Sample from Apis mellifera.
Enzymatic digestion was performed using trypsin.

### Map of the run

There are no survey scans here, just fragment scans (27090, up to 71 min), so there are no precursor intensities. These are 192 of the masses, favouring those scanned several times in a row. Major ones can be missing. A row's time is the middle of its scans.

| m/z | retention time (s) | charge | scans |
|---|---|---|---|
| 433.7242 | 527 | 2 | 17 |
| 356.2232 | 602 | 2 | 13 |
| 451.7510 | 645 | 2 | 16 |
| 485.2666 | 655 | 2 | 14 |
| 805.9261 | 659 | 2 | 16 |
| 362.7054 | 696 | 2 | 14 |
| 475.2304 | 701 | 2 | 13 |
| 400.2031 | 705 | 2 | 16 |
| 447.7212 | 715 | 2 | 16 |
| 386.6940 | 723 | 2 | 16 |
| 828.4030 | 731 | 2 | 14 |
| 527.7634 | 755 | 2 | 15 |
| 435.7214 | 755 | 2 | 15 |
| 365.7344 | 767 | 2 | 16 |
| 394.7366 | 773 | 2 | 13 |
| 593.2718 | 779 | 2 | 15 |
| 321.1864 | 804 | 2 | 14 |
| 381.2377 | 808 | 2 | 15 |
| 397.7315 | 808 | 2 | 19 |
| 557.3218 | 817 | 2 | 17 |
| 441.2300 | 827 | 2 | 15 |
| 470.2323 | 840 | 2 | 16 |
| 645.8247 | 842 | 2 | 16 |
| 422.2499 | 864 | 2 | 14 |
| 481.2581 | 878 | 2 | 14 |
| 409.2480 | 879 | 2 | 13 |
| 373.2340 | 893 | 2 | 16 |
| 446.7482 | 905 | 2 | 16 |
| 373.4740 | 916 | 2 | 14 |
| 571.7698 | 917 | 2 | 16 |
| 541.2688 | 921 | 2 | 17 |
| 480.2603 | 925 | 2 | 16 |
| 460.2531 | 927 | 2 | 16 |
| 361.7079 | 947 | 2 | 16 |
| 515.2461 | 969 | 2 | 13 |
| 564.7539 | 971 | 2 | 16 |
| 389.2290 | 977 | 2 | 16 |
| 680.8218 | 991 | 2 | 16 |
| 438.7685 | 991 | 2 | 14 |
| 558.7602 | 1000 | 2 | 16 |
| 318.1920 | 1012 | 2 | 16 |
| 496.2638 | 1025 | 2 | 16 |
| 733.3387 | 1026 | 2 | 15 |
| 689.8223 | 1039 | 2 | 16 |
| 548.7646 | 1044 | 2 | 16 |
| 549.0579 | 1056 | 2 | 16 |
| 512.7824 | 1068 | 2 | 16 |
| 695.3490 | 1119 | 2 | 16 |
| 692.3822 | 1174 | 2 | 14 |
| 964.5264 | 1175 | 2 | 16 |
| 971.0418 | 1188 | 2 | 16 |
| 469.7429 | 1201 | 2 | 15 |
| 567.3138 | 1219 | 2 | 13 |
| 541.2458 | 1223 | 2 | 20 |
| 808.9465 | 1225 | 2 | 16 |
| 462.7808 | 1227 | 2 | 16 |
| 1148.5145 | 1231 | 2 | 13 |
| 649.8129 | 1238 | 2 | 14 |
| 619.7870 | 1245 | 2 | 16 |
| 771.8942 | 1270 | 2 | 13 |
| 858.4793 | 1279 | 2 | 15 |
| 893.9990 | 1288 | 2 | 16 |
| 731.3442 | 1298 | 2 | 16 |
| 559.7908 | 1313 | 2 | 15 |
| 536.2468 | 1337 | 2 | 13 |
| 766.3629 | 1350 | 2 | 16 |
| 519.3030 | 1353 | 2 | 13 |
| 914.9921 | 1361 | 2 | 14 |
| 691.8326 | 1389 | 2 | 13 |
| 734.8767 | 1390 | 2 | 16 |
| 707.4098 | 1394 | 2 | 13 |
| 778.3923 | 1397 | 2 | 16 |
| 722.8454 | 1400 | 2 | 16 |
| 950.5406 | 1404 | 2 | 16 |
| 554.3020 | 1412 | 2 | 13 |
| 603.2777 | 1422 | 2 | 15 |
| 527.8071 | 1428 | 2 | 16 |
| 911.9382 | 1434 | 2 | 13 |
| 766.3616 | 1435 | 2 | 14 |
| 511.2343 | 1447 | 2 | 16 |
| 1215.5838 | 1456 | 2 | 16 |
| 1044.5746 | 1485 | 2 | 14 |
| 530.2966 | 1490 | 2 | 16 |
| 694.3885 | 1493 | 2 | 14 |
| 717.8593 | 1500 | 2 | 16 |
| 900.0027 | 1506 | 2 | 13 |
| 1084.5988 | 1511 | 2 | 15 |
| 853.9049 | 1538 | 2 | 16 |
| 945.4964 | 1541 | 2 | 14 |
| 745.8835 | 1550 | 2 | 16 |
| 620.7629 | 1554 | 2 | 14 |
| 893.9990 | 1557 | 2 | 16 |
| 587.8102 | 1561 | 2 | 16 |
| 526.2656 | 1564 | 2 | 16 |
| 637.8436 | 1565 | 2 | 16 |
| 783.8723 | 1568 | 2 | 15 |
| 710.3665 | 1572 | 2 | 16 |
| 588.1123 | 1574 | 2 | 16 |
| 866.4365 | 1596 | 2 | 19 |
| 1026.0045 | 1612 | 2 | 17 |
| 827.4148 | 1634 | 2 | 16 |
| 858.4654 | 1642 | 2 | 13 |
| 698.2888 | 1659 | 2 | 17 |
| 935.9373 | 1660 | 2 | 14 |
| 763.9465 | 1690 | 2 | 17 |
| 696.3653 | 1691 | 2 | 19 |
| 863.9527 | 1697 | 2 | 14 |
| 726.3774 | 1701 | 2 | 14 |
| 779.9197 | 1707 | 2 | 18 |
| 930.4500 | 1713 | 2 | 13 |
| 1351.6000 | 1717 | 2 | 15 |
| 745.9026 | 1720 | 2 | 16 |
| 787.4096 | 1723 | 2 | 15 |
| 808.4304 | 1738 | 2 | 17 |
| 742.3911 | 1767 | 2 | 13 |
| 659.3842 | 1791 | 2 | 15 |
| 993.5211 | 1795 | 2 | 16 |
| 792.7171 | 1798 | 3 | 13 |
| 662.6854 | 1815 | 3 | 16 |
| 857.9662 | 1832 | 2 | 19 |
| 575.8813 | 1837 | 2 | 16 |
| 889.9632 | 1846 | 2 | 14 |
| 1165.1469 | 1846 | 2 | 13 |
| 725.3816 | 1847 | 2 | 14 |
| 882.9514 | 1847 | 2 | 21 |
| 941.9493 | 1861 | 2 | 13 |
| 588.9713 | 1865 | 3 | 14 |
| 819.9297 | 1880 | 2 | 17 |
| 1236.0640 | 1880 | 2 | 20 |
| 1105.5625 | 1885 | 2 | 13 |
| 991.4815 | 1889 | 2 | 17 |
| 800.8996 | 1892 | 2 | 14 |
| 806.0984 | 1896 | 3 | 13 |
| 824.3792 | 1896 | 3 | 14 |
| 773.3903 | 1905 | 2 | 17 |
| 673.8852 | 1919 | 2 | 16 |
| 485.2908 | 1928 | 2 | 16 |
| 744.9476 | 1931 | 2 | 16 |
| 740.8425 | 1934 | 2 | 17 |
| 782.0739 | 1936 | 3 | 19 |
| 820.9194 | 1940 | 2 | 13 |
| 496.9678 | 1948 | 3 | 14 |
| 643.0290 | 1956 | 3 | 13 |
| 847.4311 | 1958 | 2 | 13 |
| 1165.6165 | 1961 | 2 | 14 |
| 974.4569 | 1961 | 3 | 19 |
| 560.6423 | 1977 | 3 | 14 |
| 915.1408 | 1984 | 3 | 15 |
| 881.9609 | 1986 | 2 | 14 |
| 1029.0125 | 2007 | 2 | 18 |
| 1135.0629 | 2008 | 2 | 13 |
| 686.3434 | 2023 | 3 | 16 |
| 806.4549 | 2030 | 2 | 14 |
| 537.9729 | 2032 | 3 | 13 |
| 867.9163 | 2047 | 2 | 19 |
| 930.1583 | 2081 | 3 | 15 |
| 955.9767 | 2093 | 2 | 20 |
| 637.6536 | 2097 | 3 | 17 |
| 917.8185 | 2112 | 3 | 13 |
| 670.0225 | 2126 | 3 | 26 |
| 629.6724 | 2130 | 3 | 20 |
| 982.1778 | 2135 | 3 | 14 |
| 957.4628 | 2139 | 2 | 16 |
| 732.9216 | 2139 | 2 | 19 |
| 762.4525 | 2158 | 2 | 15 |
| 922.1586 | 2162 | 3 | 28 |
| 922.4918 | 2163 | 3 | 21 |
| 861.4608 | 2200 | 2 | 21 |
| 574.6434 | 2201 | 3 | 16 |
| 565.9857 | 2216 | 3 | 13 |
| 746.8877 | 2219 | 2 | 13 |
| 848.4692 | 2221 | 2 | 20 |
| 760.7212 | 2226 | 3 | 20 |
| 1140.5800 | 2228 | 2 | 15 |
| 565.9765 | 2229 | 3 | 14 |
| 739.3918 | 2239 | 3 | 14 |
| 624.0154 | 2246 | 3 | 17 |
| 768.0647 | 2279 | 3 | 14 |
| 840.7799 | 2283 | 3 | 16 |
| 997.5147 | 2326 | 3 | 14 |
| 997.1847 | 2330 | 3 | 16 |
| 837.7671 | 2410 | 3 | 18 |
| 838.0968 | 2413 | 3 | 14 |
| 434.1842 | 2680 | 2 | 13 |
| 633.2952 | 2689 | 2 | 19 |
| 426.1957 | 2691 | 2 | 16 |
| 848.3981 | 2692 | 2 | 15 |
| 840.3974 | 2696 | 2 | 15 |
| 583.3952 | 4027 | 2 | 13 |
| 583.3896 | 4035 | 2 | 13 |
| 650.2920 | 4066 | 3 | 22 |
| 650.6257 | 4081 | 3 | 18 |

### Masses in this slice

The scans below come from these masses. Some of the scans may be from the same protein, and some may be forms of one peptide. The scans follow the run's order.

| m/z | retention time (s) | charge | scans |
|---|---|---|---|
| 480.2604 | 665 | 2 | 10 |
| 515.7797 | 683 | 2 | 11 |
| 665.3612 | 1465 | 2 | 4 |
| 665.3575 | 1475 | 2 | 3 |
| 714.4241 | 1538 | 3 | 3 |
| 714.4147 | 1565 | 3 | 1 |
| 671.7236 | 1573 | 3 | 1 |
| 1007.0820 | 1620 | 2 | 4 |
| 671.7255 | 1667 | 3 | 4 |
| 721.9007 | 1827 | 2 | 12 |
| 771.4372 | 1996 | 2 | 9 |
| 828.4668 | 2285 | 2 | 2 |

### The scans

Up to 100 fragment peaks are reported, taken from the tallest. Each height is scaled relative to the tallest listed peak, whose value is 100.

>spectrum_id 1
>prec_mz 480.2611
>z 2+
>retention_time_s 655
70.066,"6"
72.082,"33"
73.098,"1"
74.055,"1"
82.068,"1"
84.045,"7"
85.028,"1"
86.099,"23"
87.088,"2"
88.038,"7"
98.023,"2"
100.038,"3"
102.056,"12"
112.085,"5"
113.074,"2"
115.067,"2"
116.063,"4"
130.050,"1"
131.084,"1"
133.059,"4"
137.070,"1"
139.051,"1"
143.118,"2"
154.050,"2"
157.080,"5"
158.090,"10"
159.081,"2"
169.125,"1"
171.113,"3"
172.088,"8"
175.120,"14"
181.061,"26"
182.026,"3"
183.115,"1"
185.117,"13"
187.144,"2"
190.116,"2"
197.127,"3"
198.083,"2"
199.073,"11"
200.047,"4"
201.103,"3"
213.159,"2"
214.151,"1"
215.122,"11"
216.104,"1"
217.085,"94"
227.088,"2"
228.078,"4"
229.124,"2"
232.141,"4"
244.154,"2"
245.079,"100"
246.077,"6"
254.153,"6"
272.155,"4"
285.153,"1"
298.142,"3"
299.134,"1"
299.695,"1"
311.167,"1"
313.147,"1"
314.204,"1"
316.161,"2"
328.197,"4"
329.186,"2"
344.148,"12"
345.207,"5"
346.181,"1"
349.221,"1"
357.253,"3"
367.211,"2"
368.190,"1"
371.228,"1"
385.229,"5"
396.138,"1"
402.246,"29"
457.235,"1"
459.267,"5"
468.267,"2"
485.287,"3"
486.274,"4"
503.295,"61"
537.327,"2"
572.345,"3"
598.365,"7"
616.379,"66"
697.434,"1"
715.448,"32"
Proposed sequence: DEVLTGLGR [almost certain, 99%]
Annotation:
y1: 175.120
y2: 232.141
y4: 402.246
y5: 503.295
y6: 616.379
y7: 715.448
b2: 245.079
b3: 344.148
b4: 457.235
y1-NH3: 158.090
y3-NH3: 328.197
y5-H2O: 485.287
y5-NH3: 486.274
y6-H2O: 598.365
y7-H2O: 697.434
y7-H2O++: 349.221
a1: 88.038
a2: 217.085
int. GL-CO: 143.118
int. GL: 171.113
int. VL: 213.159
int. VLT: 314.204
int. TGLG: 329.186
int. VLTG: 371.228
imm V: 72.082
imm E-H2O: 84.045
imm L/I: 86.099
imm E: 102.056
imm R-NH3: 112.085

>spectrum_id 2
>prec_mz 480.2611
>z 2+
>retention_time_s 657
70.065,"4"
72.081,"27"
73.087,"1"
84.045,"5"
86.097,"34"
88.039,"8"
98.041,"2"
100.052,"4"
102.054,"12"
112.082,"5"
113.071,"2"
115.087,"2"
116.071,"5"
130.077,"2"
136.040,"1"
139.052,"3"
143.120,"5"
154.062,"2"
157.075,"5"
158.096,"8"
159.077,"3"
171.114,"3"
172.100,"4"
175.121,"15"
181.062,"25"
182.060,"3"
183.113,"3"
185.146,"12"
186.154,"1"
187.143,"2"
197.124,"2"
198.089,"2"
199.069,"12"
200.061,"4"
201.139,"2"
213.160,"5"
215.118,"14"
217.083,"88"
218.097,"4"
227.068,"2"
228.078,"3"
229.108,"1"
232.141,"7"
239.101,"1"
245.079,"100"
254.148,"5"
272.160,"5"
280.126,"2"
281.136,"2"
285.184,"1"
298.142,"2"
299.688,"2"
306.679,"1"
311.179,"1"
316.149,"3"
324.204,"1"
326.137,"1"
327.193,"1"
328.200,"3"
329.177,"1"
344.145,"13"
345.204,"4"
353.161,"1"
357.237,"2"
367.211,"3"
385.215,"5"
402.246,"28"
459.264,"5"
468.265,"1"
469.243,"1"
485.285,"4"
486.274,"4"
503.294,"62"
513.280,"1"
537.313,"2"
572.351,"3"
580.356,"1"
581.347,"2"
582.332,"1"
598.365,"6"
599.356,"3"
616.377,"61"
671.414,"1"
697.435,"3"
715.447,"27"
The same precursor as scan 1 and at about the same time. Shared peaks include that scan's b2, b3, y1, y2, y4, y5, y6 and y7.
Proposed sequence: DEVLTGLGR [almost certain, 99%]
Annotation:
y1: 175.121
y2: 232.141
y4: 402.246
y5: 503.294
y6: 616.377
y7: 715.447
b2: 245.079
b3: 344.145
y2-NH3: 215.118
y3-NH3: 328.200
y4-NH3: 385.215
y5-H2O: 485.285
y5-NH3: 486.274
y6-H2O: 598.365
y6-NH3: 599.356
y6-H2O++: 299.688
y7-H2O: 697.435
b2-H2O: 227.068
b3-H2O: 326.137
a1: 88.039
a2: 217.083
a3: 316.149
int. GL-CO: 143.120
int. TG: 159.077
int. GL: 171.114
int. VL: 213.160
int. LTG-H2O: 254.148
int. LTG: 272.160
int. TGLG: 329.177
imm V: 72.081
imm E-H2O: 84.045
imm L/I: 86.097
imm E: 102.054

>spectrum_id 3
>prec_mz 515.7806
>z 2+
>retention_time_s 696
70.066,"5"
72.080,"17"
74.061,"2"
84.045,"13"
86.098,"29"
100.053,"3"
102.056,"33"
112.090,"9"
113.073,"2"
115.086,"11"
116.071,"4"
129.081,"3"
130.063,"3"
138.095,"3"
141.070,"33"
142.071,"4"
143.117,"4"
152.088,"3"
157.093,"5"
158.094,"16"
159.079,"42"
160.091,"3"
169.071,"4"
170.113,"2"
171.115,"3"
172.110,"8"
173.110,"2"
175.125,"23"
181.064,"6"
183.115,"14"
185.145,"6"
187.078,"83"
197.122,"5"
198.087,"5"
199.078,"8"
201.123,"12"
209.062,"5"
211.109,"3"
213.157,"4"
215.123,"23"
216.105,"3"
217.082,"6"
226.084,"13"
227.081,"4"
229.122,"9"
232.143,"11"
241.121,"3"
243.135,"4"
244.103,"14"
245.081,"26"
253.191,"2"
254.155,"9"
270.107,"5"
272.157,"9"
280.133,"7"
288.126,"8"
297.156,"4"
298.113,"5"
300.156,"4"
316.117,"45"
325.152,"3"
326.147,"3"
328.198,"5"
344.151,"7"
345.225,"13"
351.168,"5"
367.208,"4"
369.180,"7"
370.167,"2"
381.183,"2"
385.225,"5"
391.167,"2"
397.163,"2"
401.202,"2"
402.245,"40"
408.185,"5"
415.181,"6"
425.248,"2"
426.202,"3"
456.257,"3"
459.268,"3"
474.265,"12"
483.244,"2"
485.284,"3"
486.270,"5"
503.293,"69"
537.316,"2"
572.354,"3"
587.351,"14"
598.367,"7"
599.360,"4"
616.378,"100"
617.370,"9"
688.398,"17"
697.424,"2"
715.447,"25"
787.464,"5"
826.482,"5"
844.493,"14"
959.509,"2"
Against scan 1, the neutral mass is about 71.04 Da heavier. Recurring here: that scan's y1, y2, y4, y5, y6 and y7. Moved by the same mass: scan 1's b2 to 316.117 (b3 here), b3 to 415.181 (b4 here).
Proposed sequence: ADEVLTGLGR [almost certain, 99%]
Annotation:
y1: 175.125
y2: 232.143
y3: 345.225
y4: 402.245
y5: 503.293
y6: 616.378
y7: 715.447
y8: 844.493
y9: 959.509
b3: 316.117
b4: 415.181
y1-NH3: 158.094
y3-NH3: 328.198
y4-NH3: 385.225
y5-H2O: 485.284
y5-NH3: 486.270
y6-H2O: 598.367
y6-NH3: 599.360
y7-H2O: 697.424
y8-H2O: 826.482
b4-H2O: 397.163
a2: 159.079
a3: 288.126
int. GL-CO: 143.117
int. GL: 171.115
int. EV-CO: 201.123
int. EV-H2O: 211.109
int. VL: 213.157
int. DE-CO: 217.082
int. EV: 229.122
int. DE: 245.081
int. LTG-H2O: 254.155
int. LTG: 272.157
int. DEV: 344.151
imm V: 72.080
imm T: 74.061
imm E-H2O: 84.045
imm L/I: 86.098
imm E: 102.056
imm R-NH3: 112.090

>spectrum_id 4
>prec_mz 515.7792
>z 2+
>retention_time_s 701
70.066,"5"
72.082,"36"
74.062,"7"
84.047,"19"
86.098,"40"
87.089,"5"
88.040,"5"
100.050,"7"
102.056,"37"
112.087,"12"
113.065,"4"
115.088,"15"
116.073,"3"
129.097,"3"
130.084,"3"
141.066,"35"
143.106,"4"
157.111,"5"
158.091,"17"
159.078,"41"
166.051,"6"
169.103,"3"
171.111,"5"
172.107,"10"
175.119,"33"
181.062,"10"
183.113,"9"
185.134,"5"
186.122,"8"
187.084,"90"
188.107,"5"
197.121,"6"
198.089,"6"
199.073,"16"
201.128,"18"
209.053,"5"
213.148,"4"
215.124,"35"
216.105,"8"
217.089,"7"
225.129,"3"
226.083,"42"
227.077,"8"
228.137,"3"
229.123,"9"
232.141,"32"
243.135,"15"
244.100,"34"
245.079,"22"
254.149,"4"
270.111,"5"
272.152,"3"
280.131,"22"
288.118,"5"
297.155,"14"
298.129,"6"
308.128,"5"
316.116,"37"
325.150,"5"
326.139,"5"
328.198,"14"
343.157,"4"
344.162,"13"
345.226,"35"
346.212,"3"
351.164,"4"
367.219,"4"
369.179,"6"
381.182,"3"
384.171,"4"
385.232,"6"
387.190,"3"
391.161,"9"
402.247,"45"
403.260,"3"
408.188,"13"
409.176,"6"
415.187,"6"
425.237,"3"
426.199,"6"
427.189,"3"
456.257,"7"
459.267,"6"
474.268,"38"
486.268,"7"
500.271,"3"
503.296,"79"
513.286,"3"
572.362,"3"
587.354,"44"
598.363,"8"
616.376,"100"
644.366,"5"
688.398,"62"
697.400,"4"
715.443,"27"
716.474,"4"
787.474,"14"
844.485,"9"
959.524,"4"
Same precursor as scan 3 and at about the same time. Recurring here: that scan's y2, y3, y4, y5, y6, y7, y8 and y9.
Proposed sequence: ADEVLTGLGR [almost certain, 99%]
Annotation:
y1: 175.119
y2: 232.141
y3: 345.226
y4: 402.247
y5: 503.296
y6: 616.376
y7: 715.443
y8: 844.485
y9: 959.524
b3: 316.116
b4: 415.187
y1-H2O: 157.111
y1-NH3: 158.091
y3-NH3: 328.198
y4-NH3: 385.232
y5-NH3: 486.268
y6-H2O: 598.363
a2: 159.078
a3: 288.118
a4: 387.190
int. GLG: 228.137
imm V: 72.082
imm T: 74.062
imm E-H2O: 84.047
imm L/I: 86.098
imm D: 88.040
imm E: 102.056
imm R-NH3: 112.087

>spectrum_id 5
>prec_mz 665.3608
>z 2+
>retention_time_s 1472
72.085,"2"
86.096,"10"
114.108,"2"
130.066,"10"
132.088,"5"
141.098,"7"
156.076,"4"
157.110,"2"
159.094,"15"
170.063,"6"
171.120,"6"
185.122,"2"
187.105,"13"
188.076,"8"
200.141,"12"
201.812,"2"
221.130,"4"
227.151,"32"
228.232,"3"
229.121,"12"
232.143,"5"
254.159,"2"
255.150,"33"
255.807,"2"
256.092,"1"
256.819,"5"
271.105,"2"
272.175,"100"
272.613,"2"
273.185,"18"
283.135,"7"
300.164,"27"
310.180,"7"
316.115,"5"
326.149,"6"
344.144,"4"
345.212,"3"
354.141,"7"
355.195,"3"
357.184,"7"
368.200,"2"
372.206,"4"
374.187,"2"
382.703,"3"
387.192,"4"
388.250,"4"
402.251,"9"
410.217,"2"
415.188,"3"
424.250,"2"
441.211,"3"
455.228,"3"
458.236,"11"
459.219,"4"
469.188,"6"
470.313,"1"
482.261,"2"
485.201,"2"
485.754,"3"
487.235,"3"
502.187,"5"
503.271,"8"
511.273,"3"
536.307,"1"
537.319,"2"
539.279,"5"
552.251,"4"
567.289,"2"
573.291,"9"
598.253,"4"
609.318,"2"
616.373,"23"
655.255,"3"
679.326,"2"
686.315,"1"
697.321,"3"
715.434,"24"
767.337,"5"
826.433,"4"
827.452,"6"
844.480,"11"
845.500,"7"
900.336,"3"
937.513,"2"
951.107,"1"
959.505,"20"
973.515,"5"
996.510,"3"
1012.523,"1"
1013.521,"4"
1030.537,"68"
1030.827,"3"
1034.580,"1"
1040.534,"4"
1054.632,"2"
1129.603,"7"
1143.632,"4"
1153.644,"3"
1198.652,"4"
Against scan 3, the neutral mass is about 299.16 Da heavier. Shared peaks include that scan's y2, y4, y6, y7, y8 and y9.
Proposed sequence: WIADEVLTGLGR [almost certain, 99%]
Annotation:
y2: 232.143
y3: 345.212
y4: 402.251
y5: 503.271
y6: 616.373
y7: 715.434
y8: 844.480
y9: 959.505
y10: 1030.537
y11: 1143.632
b2: 300.164
b7: 827.452
y1-H2O: 157.110
y10-H2O: 1012.523
y10-NH3: 1013.521
a2: 272.175
int. ADE: 316.115
int. DEV: 344.144
imm L/I: 86.096
imm W: 159.094

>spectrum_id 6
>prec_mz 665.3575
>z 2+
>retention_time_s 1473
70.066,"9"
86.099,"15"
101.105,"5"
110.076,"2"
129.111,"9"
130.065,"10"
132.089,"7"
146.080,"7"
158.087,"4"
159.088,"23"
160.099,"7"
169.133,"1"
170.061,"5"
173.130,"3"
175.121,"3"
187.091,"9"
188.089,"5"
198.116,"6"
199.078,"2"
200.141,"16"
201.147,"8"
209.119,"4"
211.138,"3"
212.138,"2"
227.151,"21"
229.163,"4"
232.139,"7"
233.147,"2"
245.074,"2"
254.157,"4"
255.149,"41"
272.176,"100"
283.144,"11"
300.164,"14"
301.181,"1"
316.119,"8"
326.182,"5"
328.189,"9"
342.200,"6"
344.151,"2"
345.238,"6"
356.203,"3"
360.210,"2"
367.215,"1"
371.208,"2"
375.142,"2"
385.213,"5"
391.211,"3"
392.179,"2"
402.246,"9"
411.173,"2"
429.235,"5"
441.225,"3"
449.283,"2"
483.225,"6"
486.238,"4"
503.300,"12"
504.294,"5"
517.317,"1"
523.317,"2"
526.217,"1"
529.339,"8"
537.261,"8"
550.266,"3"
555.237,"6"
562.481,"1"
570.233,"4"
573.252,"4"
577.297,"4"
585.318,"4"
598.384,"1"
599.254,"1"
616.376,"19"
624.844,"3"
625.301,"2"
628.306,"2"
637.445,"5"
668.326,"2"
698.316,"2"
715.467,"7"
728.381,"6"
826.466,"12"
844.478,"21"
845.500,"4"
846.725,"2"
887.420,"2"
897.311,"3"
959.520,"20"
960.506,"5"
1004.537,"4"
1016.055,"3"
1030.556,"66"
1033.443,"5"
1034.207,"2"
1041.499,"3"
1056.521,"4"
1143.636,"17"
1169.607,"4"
Same precursor as scan 5 and at about the same time. The peaks in common include scan 5's b2, y2, y4, y6, y8, y9, y10 and y11.
Proposed sequence: WIADEVLTGLGR [almost certain, 99%]
Annotation:
y1: 175.121
y2: 232.139
y3: 345.238
y4: 402.246
y5: 503.300
y6: 616.376
y7: 715.467
y8: 844.478
y9: 959.520
y10: 1030.556
y11: 1143.636
b2: 300.164
b3: 371.208
b4: 486.238
y1-NH3: 158.087
y3-NH3: 328.189
y4-NH3: 385.213
y6-H2O: 598.384
y8-H2O: 826.466
a1: 159.088
a2: 272.176
int. DE: 245.074
int. ADE: 316.119
int. EVL: 342.200
int. DEV: 344.151
imm L/I: 86.099
imm R: 129.111
y2 M+1: 233.147

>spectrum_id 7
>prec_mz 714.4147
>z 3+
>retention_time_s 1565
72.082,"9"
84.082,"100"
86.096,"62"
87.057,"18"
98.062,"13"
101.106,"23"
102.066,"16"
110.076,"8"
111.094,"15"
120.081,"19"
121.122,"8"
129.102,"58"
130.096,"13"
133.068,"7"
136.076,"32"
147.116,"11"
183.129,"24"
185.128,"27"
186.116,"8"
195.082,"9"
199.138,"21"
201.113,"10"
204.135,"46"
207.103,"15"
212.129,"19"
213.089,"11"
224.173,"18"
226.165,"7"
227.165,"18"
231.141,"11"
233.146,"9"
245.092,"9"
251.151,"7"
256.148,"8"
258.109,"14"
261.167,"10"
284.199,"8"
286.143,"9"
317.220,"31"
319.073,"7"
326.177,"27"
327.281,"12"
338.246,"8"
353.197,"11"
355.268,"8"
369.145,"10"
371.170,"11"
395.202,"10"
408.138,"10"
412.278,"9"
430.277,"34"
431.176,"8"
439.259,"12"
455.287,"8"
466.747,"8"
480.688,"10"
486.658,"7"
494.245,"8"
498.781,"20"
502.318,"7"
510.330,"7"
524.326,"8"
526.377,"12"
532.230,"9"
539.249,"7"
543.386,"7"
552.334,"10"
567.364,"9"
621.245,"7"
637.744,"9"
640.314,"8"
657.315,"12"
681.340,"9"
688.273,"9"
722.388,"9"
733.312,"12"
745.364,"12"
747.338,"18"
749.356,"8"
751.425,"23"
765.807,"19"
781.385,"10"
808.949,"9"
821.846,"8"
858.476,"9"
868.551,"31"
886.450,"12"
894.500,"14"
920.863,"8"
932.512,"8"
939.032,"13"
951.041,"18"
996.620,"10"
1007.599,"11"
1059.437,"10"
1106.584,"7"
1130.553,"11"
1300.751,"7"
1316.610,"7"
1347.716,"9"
Proposed sequence: KLLAVDYENVKPDILLLGK [highly likely, 90%]
Annotation:
y1: 147.116
y2: 204.135
y3: 317.220
y5: 543.386
y8: 868.551
y9: 996.620
y13++: 751.425
y14++: 808.949
y15++: 858.476
b3: 355.268
b8: 932.512
b8++: 466.747
y1-H2O: 129.102
y5-NH3: 526.377
b2-H2O: 224.173
b3-NH3: 338.246
a1: 101.106
a3: 327.281
int. LAV: 284.199
int. AVD: 286.143
int. DYE: 408.138
int. NVKP: 439.259
int. DILL: 455.287
int. PDILL: 552.334
imm V: 72.082
imm K-NH3: 84.082
imm L/I: 86.096
imm N: 87.057
imm Y: 136.076

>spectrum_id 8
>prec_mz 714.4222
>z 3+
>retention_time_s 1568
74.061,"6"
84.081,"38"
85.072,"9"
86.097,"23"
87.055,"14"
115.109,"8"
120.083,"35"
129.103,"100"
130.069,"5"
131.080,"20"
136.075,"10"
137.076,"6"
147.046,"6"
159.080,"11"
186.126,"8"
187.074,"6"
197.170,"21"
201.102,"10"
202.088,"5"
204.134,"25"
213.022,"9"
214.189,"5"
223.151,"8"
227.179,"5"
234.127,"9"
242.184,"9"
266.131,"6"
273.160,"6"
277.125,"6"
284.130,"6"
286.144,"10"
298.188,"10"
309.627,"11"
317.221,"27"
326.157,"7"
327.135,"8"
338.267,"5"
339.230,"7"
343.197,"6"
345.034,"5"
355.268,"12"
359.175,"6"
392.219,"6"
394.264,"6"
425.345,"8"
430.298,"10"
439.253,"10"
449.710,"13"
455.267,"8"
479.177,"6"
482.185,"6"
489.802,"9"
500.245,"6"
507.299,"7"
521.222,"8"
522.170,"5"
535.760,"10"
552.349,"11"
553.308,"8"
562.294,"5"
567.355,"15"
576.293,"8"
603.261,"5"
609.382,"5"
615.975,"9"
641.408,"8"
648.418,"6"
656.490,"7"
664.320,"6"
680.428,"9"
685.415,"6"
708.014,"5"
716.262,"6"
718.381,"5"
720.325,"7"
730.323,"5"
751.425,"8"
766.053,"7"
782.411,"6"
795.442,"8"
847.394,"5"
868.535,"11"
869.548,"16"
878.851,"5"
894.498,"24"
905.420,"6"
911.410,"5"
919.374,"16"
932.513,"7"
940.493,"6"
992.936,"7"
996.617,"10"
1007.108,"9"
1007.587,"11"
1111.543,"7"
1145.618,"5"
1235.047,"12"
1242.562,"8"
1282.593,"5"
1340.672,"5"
The same precursor as scan 7 and at about the same time. Recurring here: that scan's b3, b8, y2, y3, y8, y9 and y13++.
Proposed sequence: KLLAVDYENVKPDILLLGK [almost certain, 99%]
Annotation:
y1++: 74.061
y2: 204.134
y3: 317.221
y4: 430.298
y6: 656.490
y8: 868.535
y9: 996.617
y13++: 751.425
y18++: 1007.108
b2: 242.184
b3: 355.268
b8: 932.513
b10: 1145.618
y1-H2O: 129.103
y2-H2O: 186.126
y9-H2O++: 489.802
a2: 214.189
imm K-NH3: 84.081
imm L/I: 86.097
imm N: 87.055
imm Y: 136.075

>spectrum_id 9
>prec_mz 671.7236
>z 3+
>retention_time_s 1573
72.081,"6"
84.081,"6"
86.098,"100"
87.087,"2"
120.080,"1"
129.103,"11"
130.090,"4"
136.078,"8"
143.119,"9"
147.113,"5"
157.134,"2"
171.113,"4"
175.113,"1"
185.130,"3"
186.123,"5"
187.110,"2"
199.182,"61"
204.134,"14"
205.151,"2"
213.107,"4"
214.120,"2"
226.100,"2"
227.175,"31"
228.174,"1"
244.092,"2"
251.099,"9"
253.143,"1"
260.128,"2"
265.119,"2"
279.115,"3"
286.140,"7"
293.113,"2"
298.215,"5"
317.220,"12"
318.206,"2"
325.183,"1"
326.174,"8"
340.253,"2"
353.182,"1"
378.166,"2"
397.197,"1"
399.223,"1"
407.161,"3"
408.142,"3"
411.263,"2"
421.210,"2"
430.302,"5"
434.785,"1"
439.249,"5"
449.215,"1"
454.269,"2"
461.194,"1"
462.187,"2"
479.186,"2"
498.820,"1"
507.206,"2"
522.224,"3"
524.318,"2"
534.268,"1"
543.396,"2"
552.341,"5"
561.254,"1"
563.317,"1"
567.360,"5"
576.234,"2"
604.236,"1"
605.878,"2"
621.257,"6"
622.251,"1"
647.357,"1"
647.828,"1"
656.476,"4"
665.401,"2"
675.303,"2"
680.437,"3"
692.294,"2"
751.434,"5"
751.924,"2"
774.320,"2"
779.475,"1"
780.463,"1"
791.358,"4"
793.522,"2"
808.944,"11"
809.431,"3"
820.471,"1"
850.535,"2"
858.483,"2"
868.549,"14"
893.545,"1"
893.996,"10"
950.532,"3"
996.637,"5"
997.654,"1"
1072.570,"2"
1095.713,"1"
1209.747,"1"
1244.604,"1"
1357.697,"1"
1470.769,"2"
Compared with scan 7, this peptide measures about 128.07 Da lighter. The peaks in common include that scan's y2, y3, y5, y8, y9, y13++, y14++ and y15++.
Proposed sequence: LLAVDYENVKPDILLLGK [almost certain, 99%]
Annotation:
y1: 147.113
y2: 204.134
y3: 317.220
y4: 430.302
y5: 543.396
y6: 656.476
y8: 868.549
y8++: 434.785
y9: 996.637
y9++: 498.820
y10: 1095.713
y11: 1209.747
y13++: 751.434
y14++: 808.944
y15++: 858.483
y16++: 893.996
y17++: 950.532
b2: 227.175
b3: 298.215
b12: 1357.697
b13: 1470.769
y1-H2O: 129.103
y1-NH3: 130.090
y2-H2O: 186.123
y2-NH3: 187.110
y8-H2O: 850.535
a2: 199.182
int. AV-CO: 143.119
int. LA-CO: 157.134
int. AV: 171.113
int. LA: 185.130
int. NV: 214.120
int. VK: 228.174
int. EN: 244.092
int. YE-CO: 265.119
int. AVD: 286.140
int. YE: 293.113
int. PDI: 326.174
int. VDY: 378.166
int. LAVD: 399.223
int. YEN: 407.161
int. DYE: 408.142
int. PDIL: 439.249
int. KPDI: 454.269
int. VDYE: 507.206
int. PDILL: 552.341
imm V: 72.081
imm K-NH3: 84.081
imm L/I: 86.098
imm Y: 136.078
y13++ M+1: 751.924
y9 M+1: 997.654

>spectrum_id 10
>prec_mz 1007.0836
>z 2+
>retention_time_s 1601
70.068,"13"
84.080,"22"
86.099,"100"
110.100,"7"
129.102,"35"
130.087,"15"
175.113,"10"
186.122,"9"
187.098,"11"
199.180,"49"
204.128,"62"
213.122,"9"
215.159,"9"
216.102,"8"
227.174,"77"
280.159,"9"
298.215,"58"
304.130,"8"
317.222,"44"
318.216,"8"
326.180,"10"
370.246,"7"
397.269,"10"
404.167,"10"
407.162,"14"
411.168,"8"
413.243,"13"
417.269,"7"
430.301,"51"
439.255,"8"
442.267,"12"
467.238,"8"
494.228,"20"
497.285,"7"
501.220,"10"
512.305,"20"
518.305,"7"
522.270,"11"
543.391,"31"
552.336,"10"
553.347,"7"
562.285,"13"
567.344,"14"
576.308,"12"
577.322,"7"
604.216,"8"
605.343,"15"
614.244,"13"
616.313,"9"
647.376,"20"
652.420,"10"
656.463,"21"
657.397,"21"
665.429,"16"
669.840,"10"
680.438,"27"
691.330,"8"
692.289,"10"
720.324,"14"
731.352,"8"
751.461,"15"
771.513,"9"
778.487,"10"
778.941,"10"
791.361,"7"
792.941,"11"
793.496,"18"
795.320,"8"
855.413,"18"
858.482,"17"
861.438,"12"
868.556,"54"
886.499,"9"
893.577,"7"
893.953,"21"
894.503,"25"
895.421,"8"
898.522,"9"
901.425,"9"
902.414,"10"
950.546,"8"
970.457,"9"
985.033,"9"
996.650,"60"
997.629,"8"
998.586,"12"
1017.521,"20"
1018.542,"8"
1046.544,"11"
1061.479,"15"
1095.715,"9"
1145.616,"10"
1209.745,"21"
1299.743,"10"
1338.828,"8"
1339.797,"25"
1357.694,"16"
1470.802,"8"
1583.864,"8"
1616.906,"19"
Same neutral mass as scan 9, at another charge and at about the same time. Shared peaks include scan 9's y5, y6, y8, y9, y10, y11, y15++ and y17++.
Proposed sequence: LLAVDYENVKPDILLLGK [almost certain, 99%]
Annotation:
y2: 204.128
y3: 317.222
y4: 430.301
y5: 543.391
y6: 656.463
y7: 771.513
y8: 868.556
y9: 996.650
y10: 1095.715
y11: 1209.745
y12: 1338.828
y13++: 751.461
y14: 1616.906
y15++: 858.482
y17++: 950.546
b2: 227.174
b3: 298.215
b4: 397.269
b5: 512.305
b9: 1017.521
b10: 1145.616
b12: 1357.694
b13: 1470.802
b14: 1583.864
y1-H2O: 129.102
y1-NH3: 130.087
y2-H2O: 186.122
b8-NH3: 901.425
a2: 199.180
parent-NH3++: 998.586
int. YEN: 407.162
int. PDIL: 439.255
int. PDILL: 552.336
int. PDILLL: 665.429
imm P: 70.068
imm K-NH3: 84.080
imm L/I: 86.099
int. PDILL M+1: 553.347
b8-NH3 M+1: 902.414
b9 M+1: 1018.542

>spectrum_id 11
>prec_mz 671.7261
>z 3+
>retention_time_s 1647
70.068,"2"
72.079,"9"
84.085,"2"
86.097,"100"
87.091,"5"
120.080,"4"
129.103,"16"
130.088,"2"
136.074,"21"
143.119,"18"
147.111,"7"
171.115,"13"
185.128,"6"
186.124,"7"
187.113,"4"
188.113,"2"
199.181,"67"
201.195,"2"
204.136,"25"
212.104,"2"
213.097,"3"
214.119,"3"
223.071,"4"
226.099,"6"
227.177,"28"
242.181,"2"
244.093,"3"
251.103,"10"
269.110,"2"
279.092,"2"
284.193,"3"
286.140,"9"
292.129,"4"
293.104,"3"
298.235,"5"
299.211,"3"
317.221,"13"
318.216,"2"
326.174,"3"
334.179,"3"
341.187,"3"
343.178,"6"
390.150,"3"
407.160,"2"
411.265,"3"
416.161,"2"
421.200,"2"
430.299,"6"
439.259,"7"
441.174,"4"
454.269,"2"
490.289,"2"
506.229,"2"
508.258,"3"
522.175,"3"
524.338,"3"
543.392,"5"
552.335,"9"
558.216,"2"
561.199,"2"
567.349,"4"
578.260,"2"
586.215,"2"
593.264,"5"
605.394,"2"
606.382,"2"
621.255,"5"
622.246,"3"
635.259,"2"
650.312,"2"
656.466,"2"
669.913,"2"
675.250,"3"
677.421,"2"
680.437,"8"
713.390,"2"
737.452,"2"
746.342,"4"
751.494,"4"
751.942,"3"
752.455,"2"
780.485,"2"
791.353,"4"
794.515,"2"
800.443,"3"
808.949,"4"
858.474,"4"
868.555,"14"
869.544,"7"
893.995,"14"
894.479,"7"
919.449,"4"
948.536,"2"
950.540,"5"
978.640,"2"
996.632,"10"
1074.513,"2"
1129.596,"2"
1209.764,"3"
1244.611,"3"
Same neutral mass as scan 10, at another charge. Recurring here: that scan's y4, y5, y6, y8, y9, y11, y15++ and y17++.
Proposed sequence: LLAVDYENVKPDILLLGK [almost certain, 99%]
Annotation:
y1: 147.111
y2: 204.136
y3: 317.221
y4: 430.299
y5: 543.392
y6: 656.466
y8: 868.555
y9: 996.632
y11: 1209.764
y11++: 605.394
y12++: 669.913
y14++: 808.949
y15++: 858.474
y16++: 893.995
y17++: 950.540
b2: 227.177
y1-H2O: 129.103
y1-NH3: 130.088
y2-H2O: 186.124
y2-NH3: 187.113
y3-H2O: 299.211
y9-H2O: 978.640
y14-NH3++: 800.443
a2: 199.181
int. AV-CO: 143.119
int. AV: 171.115
int. LA: 185.128
int. NV: 214.119
int. EN: 244.093
int. LAV: 284.193
int. AVD: 286.140
int. PDI: 326.174
int. KPD: 341.187
int. YEN: 407.160
int. PDIL: 439.259
int. KPDI: 454.269
int. YENV: 506.229
int. PDILL: 552.335
imm P: 70.068
imm V: 72.079
imm L/I: 86.097
imm Y: 136.074
y8 M+1: 869.544

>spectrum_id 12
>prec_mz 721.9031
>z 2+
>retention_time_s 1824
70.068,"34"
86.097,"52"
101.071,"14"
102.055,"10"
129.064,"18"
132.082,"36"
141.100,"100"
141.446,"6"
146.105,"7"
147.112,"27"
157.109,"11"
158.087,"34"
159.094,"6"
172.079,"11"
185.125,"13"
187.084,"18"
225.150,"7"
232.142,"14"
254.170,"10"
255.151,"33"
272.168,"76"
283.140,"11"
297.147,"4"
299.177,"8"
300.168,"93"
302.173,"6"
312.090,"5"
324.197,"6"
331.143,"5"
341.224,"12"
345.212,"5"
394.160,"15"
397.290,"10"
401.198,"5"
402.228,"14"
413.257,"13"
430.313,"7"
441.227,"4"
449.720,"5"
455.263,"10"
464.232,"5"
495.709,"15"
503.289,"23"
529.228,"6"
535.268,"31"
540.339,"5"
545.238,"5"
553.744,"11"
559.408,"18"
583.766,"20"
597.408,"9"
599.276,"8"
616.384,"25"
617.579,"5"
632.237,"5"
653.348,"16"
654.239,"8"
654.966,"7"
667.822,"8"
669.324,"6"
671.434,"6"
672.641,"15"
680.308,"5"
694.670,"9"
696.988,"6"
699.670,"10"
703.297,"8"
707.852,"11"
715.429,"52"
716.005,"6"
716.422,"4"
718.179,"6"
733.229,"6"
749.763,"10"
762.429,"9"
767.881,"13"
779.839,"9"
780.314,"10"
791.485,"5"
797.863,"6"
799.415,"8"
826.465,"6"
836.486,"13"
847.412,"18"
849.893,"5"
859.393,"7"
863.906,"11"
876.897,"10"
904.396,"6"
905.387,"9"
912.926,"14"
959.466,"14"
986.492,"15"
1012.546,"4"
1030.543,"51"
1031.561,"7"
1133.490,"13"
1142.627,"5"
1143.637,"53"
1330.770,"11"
Compared with scan 5, this peptide measures about 113.08 Da heavier. Recurring here: scan 5's y2, y3, y6, y7, y10 and y11. Moved by the same mass: scan 5's b2 to 413.257 (b3 here).
Proposed sequence: LWIADEVLTGLGR [almost certain, 99%]
Annotation:
y2: 232.142
y3: 345.212
y4: 402.228
y5: 503.289
y6: 616.384
y7: 715.429
y10: 1030.543
y11: 1143.637
b2: 300.168
b3: 413.257
y1-H2O: 157.109
y1-NH3: 158.087
y8-H2O: 826.465
y10-H2O: 1012.546
a2: 272.168
imm L/I: 86.097
imm E: 102.055
imm W: 159.094
y7 M+1: 716.422
y10 M+1: 1031.561

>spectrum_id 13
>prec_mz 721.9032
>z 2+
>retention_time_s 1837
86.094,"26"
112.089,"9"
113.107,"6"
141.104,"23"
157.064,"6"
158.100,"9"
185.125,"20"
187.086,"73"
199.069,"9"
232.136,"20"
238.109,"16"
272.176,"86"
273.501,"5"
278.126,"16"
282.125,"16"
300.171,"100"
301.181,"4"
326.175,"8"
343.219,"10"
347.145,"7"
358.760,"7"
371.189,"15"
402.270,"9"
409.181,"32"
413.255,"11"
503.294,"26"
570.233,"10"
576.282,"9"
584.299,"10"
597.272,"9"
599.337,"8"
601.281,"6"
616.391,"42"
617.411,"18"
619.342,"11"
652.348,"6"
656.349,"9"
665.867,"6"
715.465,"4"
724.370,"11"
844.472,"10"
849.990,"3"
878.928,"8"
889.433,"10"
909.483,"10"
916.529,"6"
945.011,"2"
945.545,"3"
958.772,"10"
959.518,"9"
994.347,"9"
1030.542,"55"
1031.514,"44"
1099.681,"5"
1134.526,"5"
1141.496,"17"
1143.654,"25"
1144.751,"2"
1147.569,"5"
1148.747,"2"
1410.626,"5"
The same precursor as scan 12 and at about the same time. Shared peaks include that scan's b2, b3, y2, y5, y6, y10 and y11.
Proposed sequence: LWIADEVLTGLGR [almost certain, 99%]
Annotation:
y2: 232.136
y5: 503.294
y6: 616.391
y7: 715.465
y8: 844.472
y9: 959.518
y10: 1030.542
y11: 1143.654
b2: 300.171
b3: 413.255
b5: 599.337
y12-H2O++: 656.349
a2: 272.176
int. IA: 185.125
imm L/I: 86.094
imm R-NH3: 112.089

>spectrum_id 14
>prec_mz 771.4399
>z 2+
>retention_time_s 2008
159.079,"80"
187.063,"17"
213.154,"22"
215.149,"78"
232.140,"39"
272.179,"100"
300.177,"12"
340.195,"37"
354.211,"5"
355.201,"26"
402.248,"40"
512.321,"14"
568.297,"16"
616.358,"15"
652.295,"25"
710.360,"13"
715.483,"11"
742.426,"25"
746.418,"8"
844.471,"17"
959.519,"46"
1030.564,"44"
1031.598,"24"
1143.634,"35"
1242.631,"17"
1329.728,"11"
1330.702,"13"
Against scan 13, the neutral mass is about 99.07 Da heavier. The peaks in common include scan 13's y2, y8, y9, y10 and y11. Shifted by that mass: that scan's b3 to 512.321 (b4 here).
Proposed sequence: VLWIADEVLTGLGR [almost certain, 99%]
Annotation:
y2: 232.140
y4: 402.248
y6: 616.358
y8: 844.471
y9: 959.519
y10: 1030.564
y11: 1143.634
y12: 1329.728
b2: 213.154
b4: 512.321

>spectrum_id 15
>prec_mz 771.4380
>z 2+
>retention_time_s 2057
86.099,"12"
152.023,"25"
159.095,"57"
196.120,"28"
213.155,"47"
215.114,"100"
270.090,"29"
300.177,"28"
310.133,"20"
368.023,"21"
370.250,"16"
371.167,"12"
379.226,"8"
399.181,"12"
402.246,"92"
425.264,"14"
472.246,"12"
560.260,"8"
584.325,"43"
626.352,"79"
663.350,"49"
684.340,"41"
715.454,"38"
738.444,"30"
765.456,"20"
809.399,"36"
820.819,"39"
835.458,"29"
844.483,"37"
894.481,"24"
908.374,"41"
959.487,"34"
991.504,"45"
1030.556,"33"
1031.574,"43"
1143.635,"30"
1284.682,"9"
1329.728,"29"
Same precursor as scan 14. Recurring here: that scan's b2, y4, y8, y10, y11 and y12.
Proposed sequence: VLWIADEVLTGLGR [almost certain, 99%]
Annotation:
y4: 402.246
y7: 715.454
y8: 844.483
y9: 959.487
y10: 1030.556
y11: 1143.635
y12: 1329.728
b2: 213.155
y2-NH3: 215.114
b7-H2O: 809.399
imm L/I: 86.099

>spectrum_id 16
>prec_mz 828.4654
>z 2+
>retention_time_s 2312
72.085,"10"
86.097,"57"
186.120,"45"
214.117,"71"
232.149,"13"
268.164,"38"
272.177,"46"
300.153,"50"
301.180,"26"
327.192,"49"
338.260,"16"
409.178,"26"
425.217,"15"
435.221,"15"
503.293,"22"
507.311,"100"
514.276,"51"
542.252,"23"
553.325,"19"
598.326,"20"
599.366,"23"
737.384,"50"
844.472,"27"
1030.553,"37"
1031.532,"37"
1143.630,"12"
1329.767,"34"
Against scan 14, the neutral mass is about 114.05 Da heavier. The peaks in common include scan 14's y8, y10 and y11.
Proposed sequence: NVLWIADEVLTGLGR [highly likely, 90%]
Annotation:
y2: 232.149
y5: 503.293
y8: 844.472
y10: 1030.553
y11: 1143.630
y12: 1329.767
b2: 214.117
b3: 327.192
y6-NH3: 599.366
a2: 186.120
int. IAD: 300.153
imm L/I: 86.097

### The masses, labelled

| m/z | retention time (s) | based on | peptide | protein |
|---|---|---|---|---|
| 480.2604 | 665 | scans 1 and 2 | DEVLTGLGR | Ornithine aminotransferase, mitochondrial (A0A7M7IW91) |
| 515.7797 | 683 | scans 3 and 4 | ADEVLTGLGR | Ornithine aminotransferase, mitochondrial (A0A7M7IW91) |
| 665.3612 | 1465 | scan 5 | WIADEVLTGLGR | Ornithine aminotransferase, mitochondrial (A0A7M7IW91) |
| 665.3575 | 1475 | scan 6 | WIADEVLTGLGR | Ornithine aminotransferase, mitochondrial (A0A7M7IW91) |
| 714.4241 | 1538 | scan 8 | KLLAVDYENVKPDILLLGK | Ornithine aminotransferase, mitochondrial (A0A7M7IW91) |
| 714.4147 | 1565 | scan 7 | KLLAVDYENVKPDILLLGK | Ornithine aminotransferase, mitochondrial (A0A7M7IW91) |
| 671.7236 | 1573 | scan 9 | LLAVDYENVKPDILLLGK | Ornithine aminotransferase, mitochondrial (A0A7M7IW91) |
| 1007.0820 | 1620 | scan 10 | LLAVDYENVKPDILLLGK | Ornithine aminotransferase, mitochondrial (A0A7M7IW91) |
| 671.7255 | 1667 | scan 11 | LLAVDYENVKPDILLLGK | Ornithine aminotransferase, mitochondrial (A0A7M7IW91) |
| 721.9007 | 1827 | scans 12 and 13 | LWIADEVLTGLGR | Ornithine aminotransferase, mitochondrial (A0A7M7IW91) |
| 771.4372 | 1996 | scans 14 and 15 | VLWIADEVLTGLGR | Ornithine aminotransferase, mitochondrial (A0A7M7IW91) |
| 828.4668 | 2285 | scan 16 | NVLWIADEVLTGLGR | Ornithine aminotransferase, mitochondrial (A0A7M7IW91) |

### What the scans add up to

- Scans 1, 2, 3, 4, 5, 6, 7, 8, 9, 10, 11, 12, 13, 14, 15 and 16: 8 peptides of Ornithine aminotransferase, mitochondrial (410582, A0A7M7IW91). These scans cover residues 307-321 and 324-342 of its 490 residues.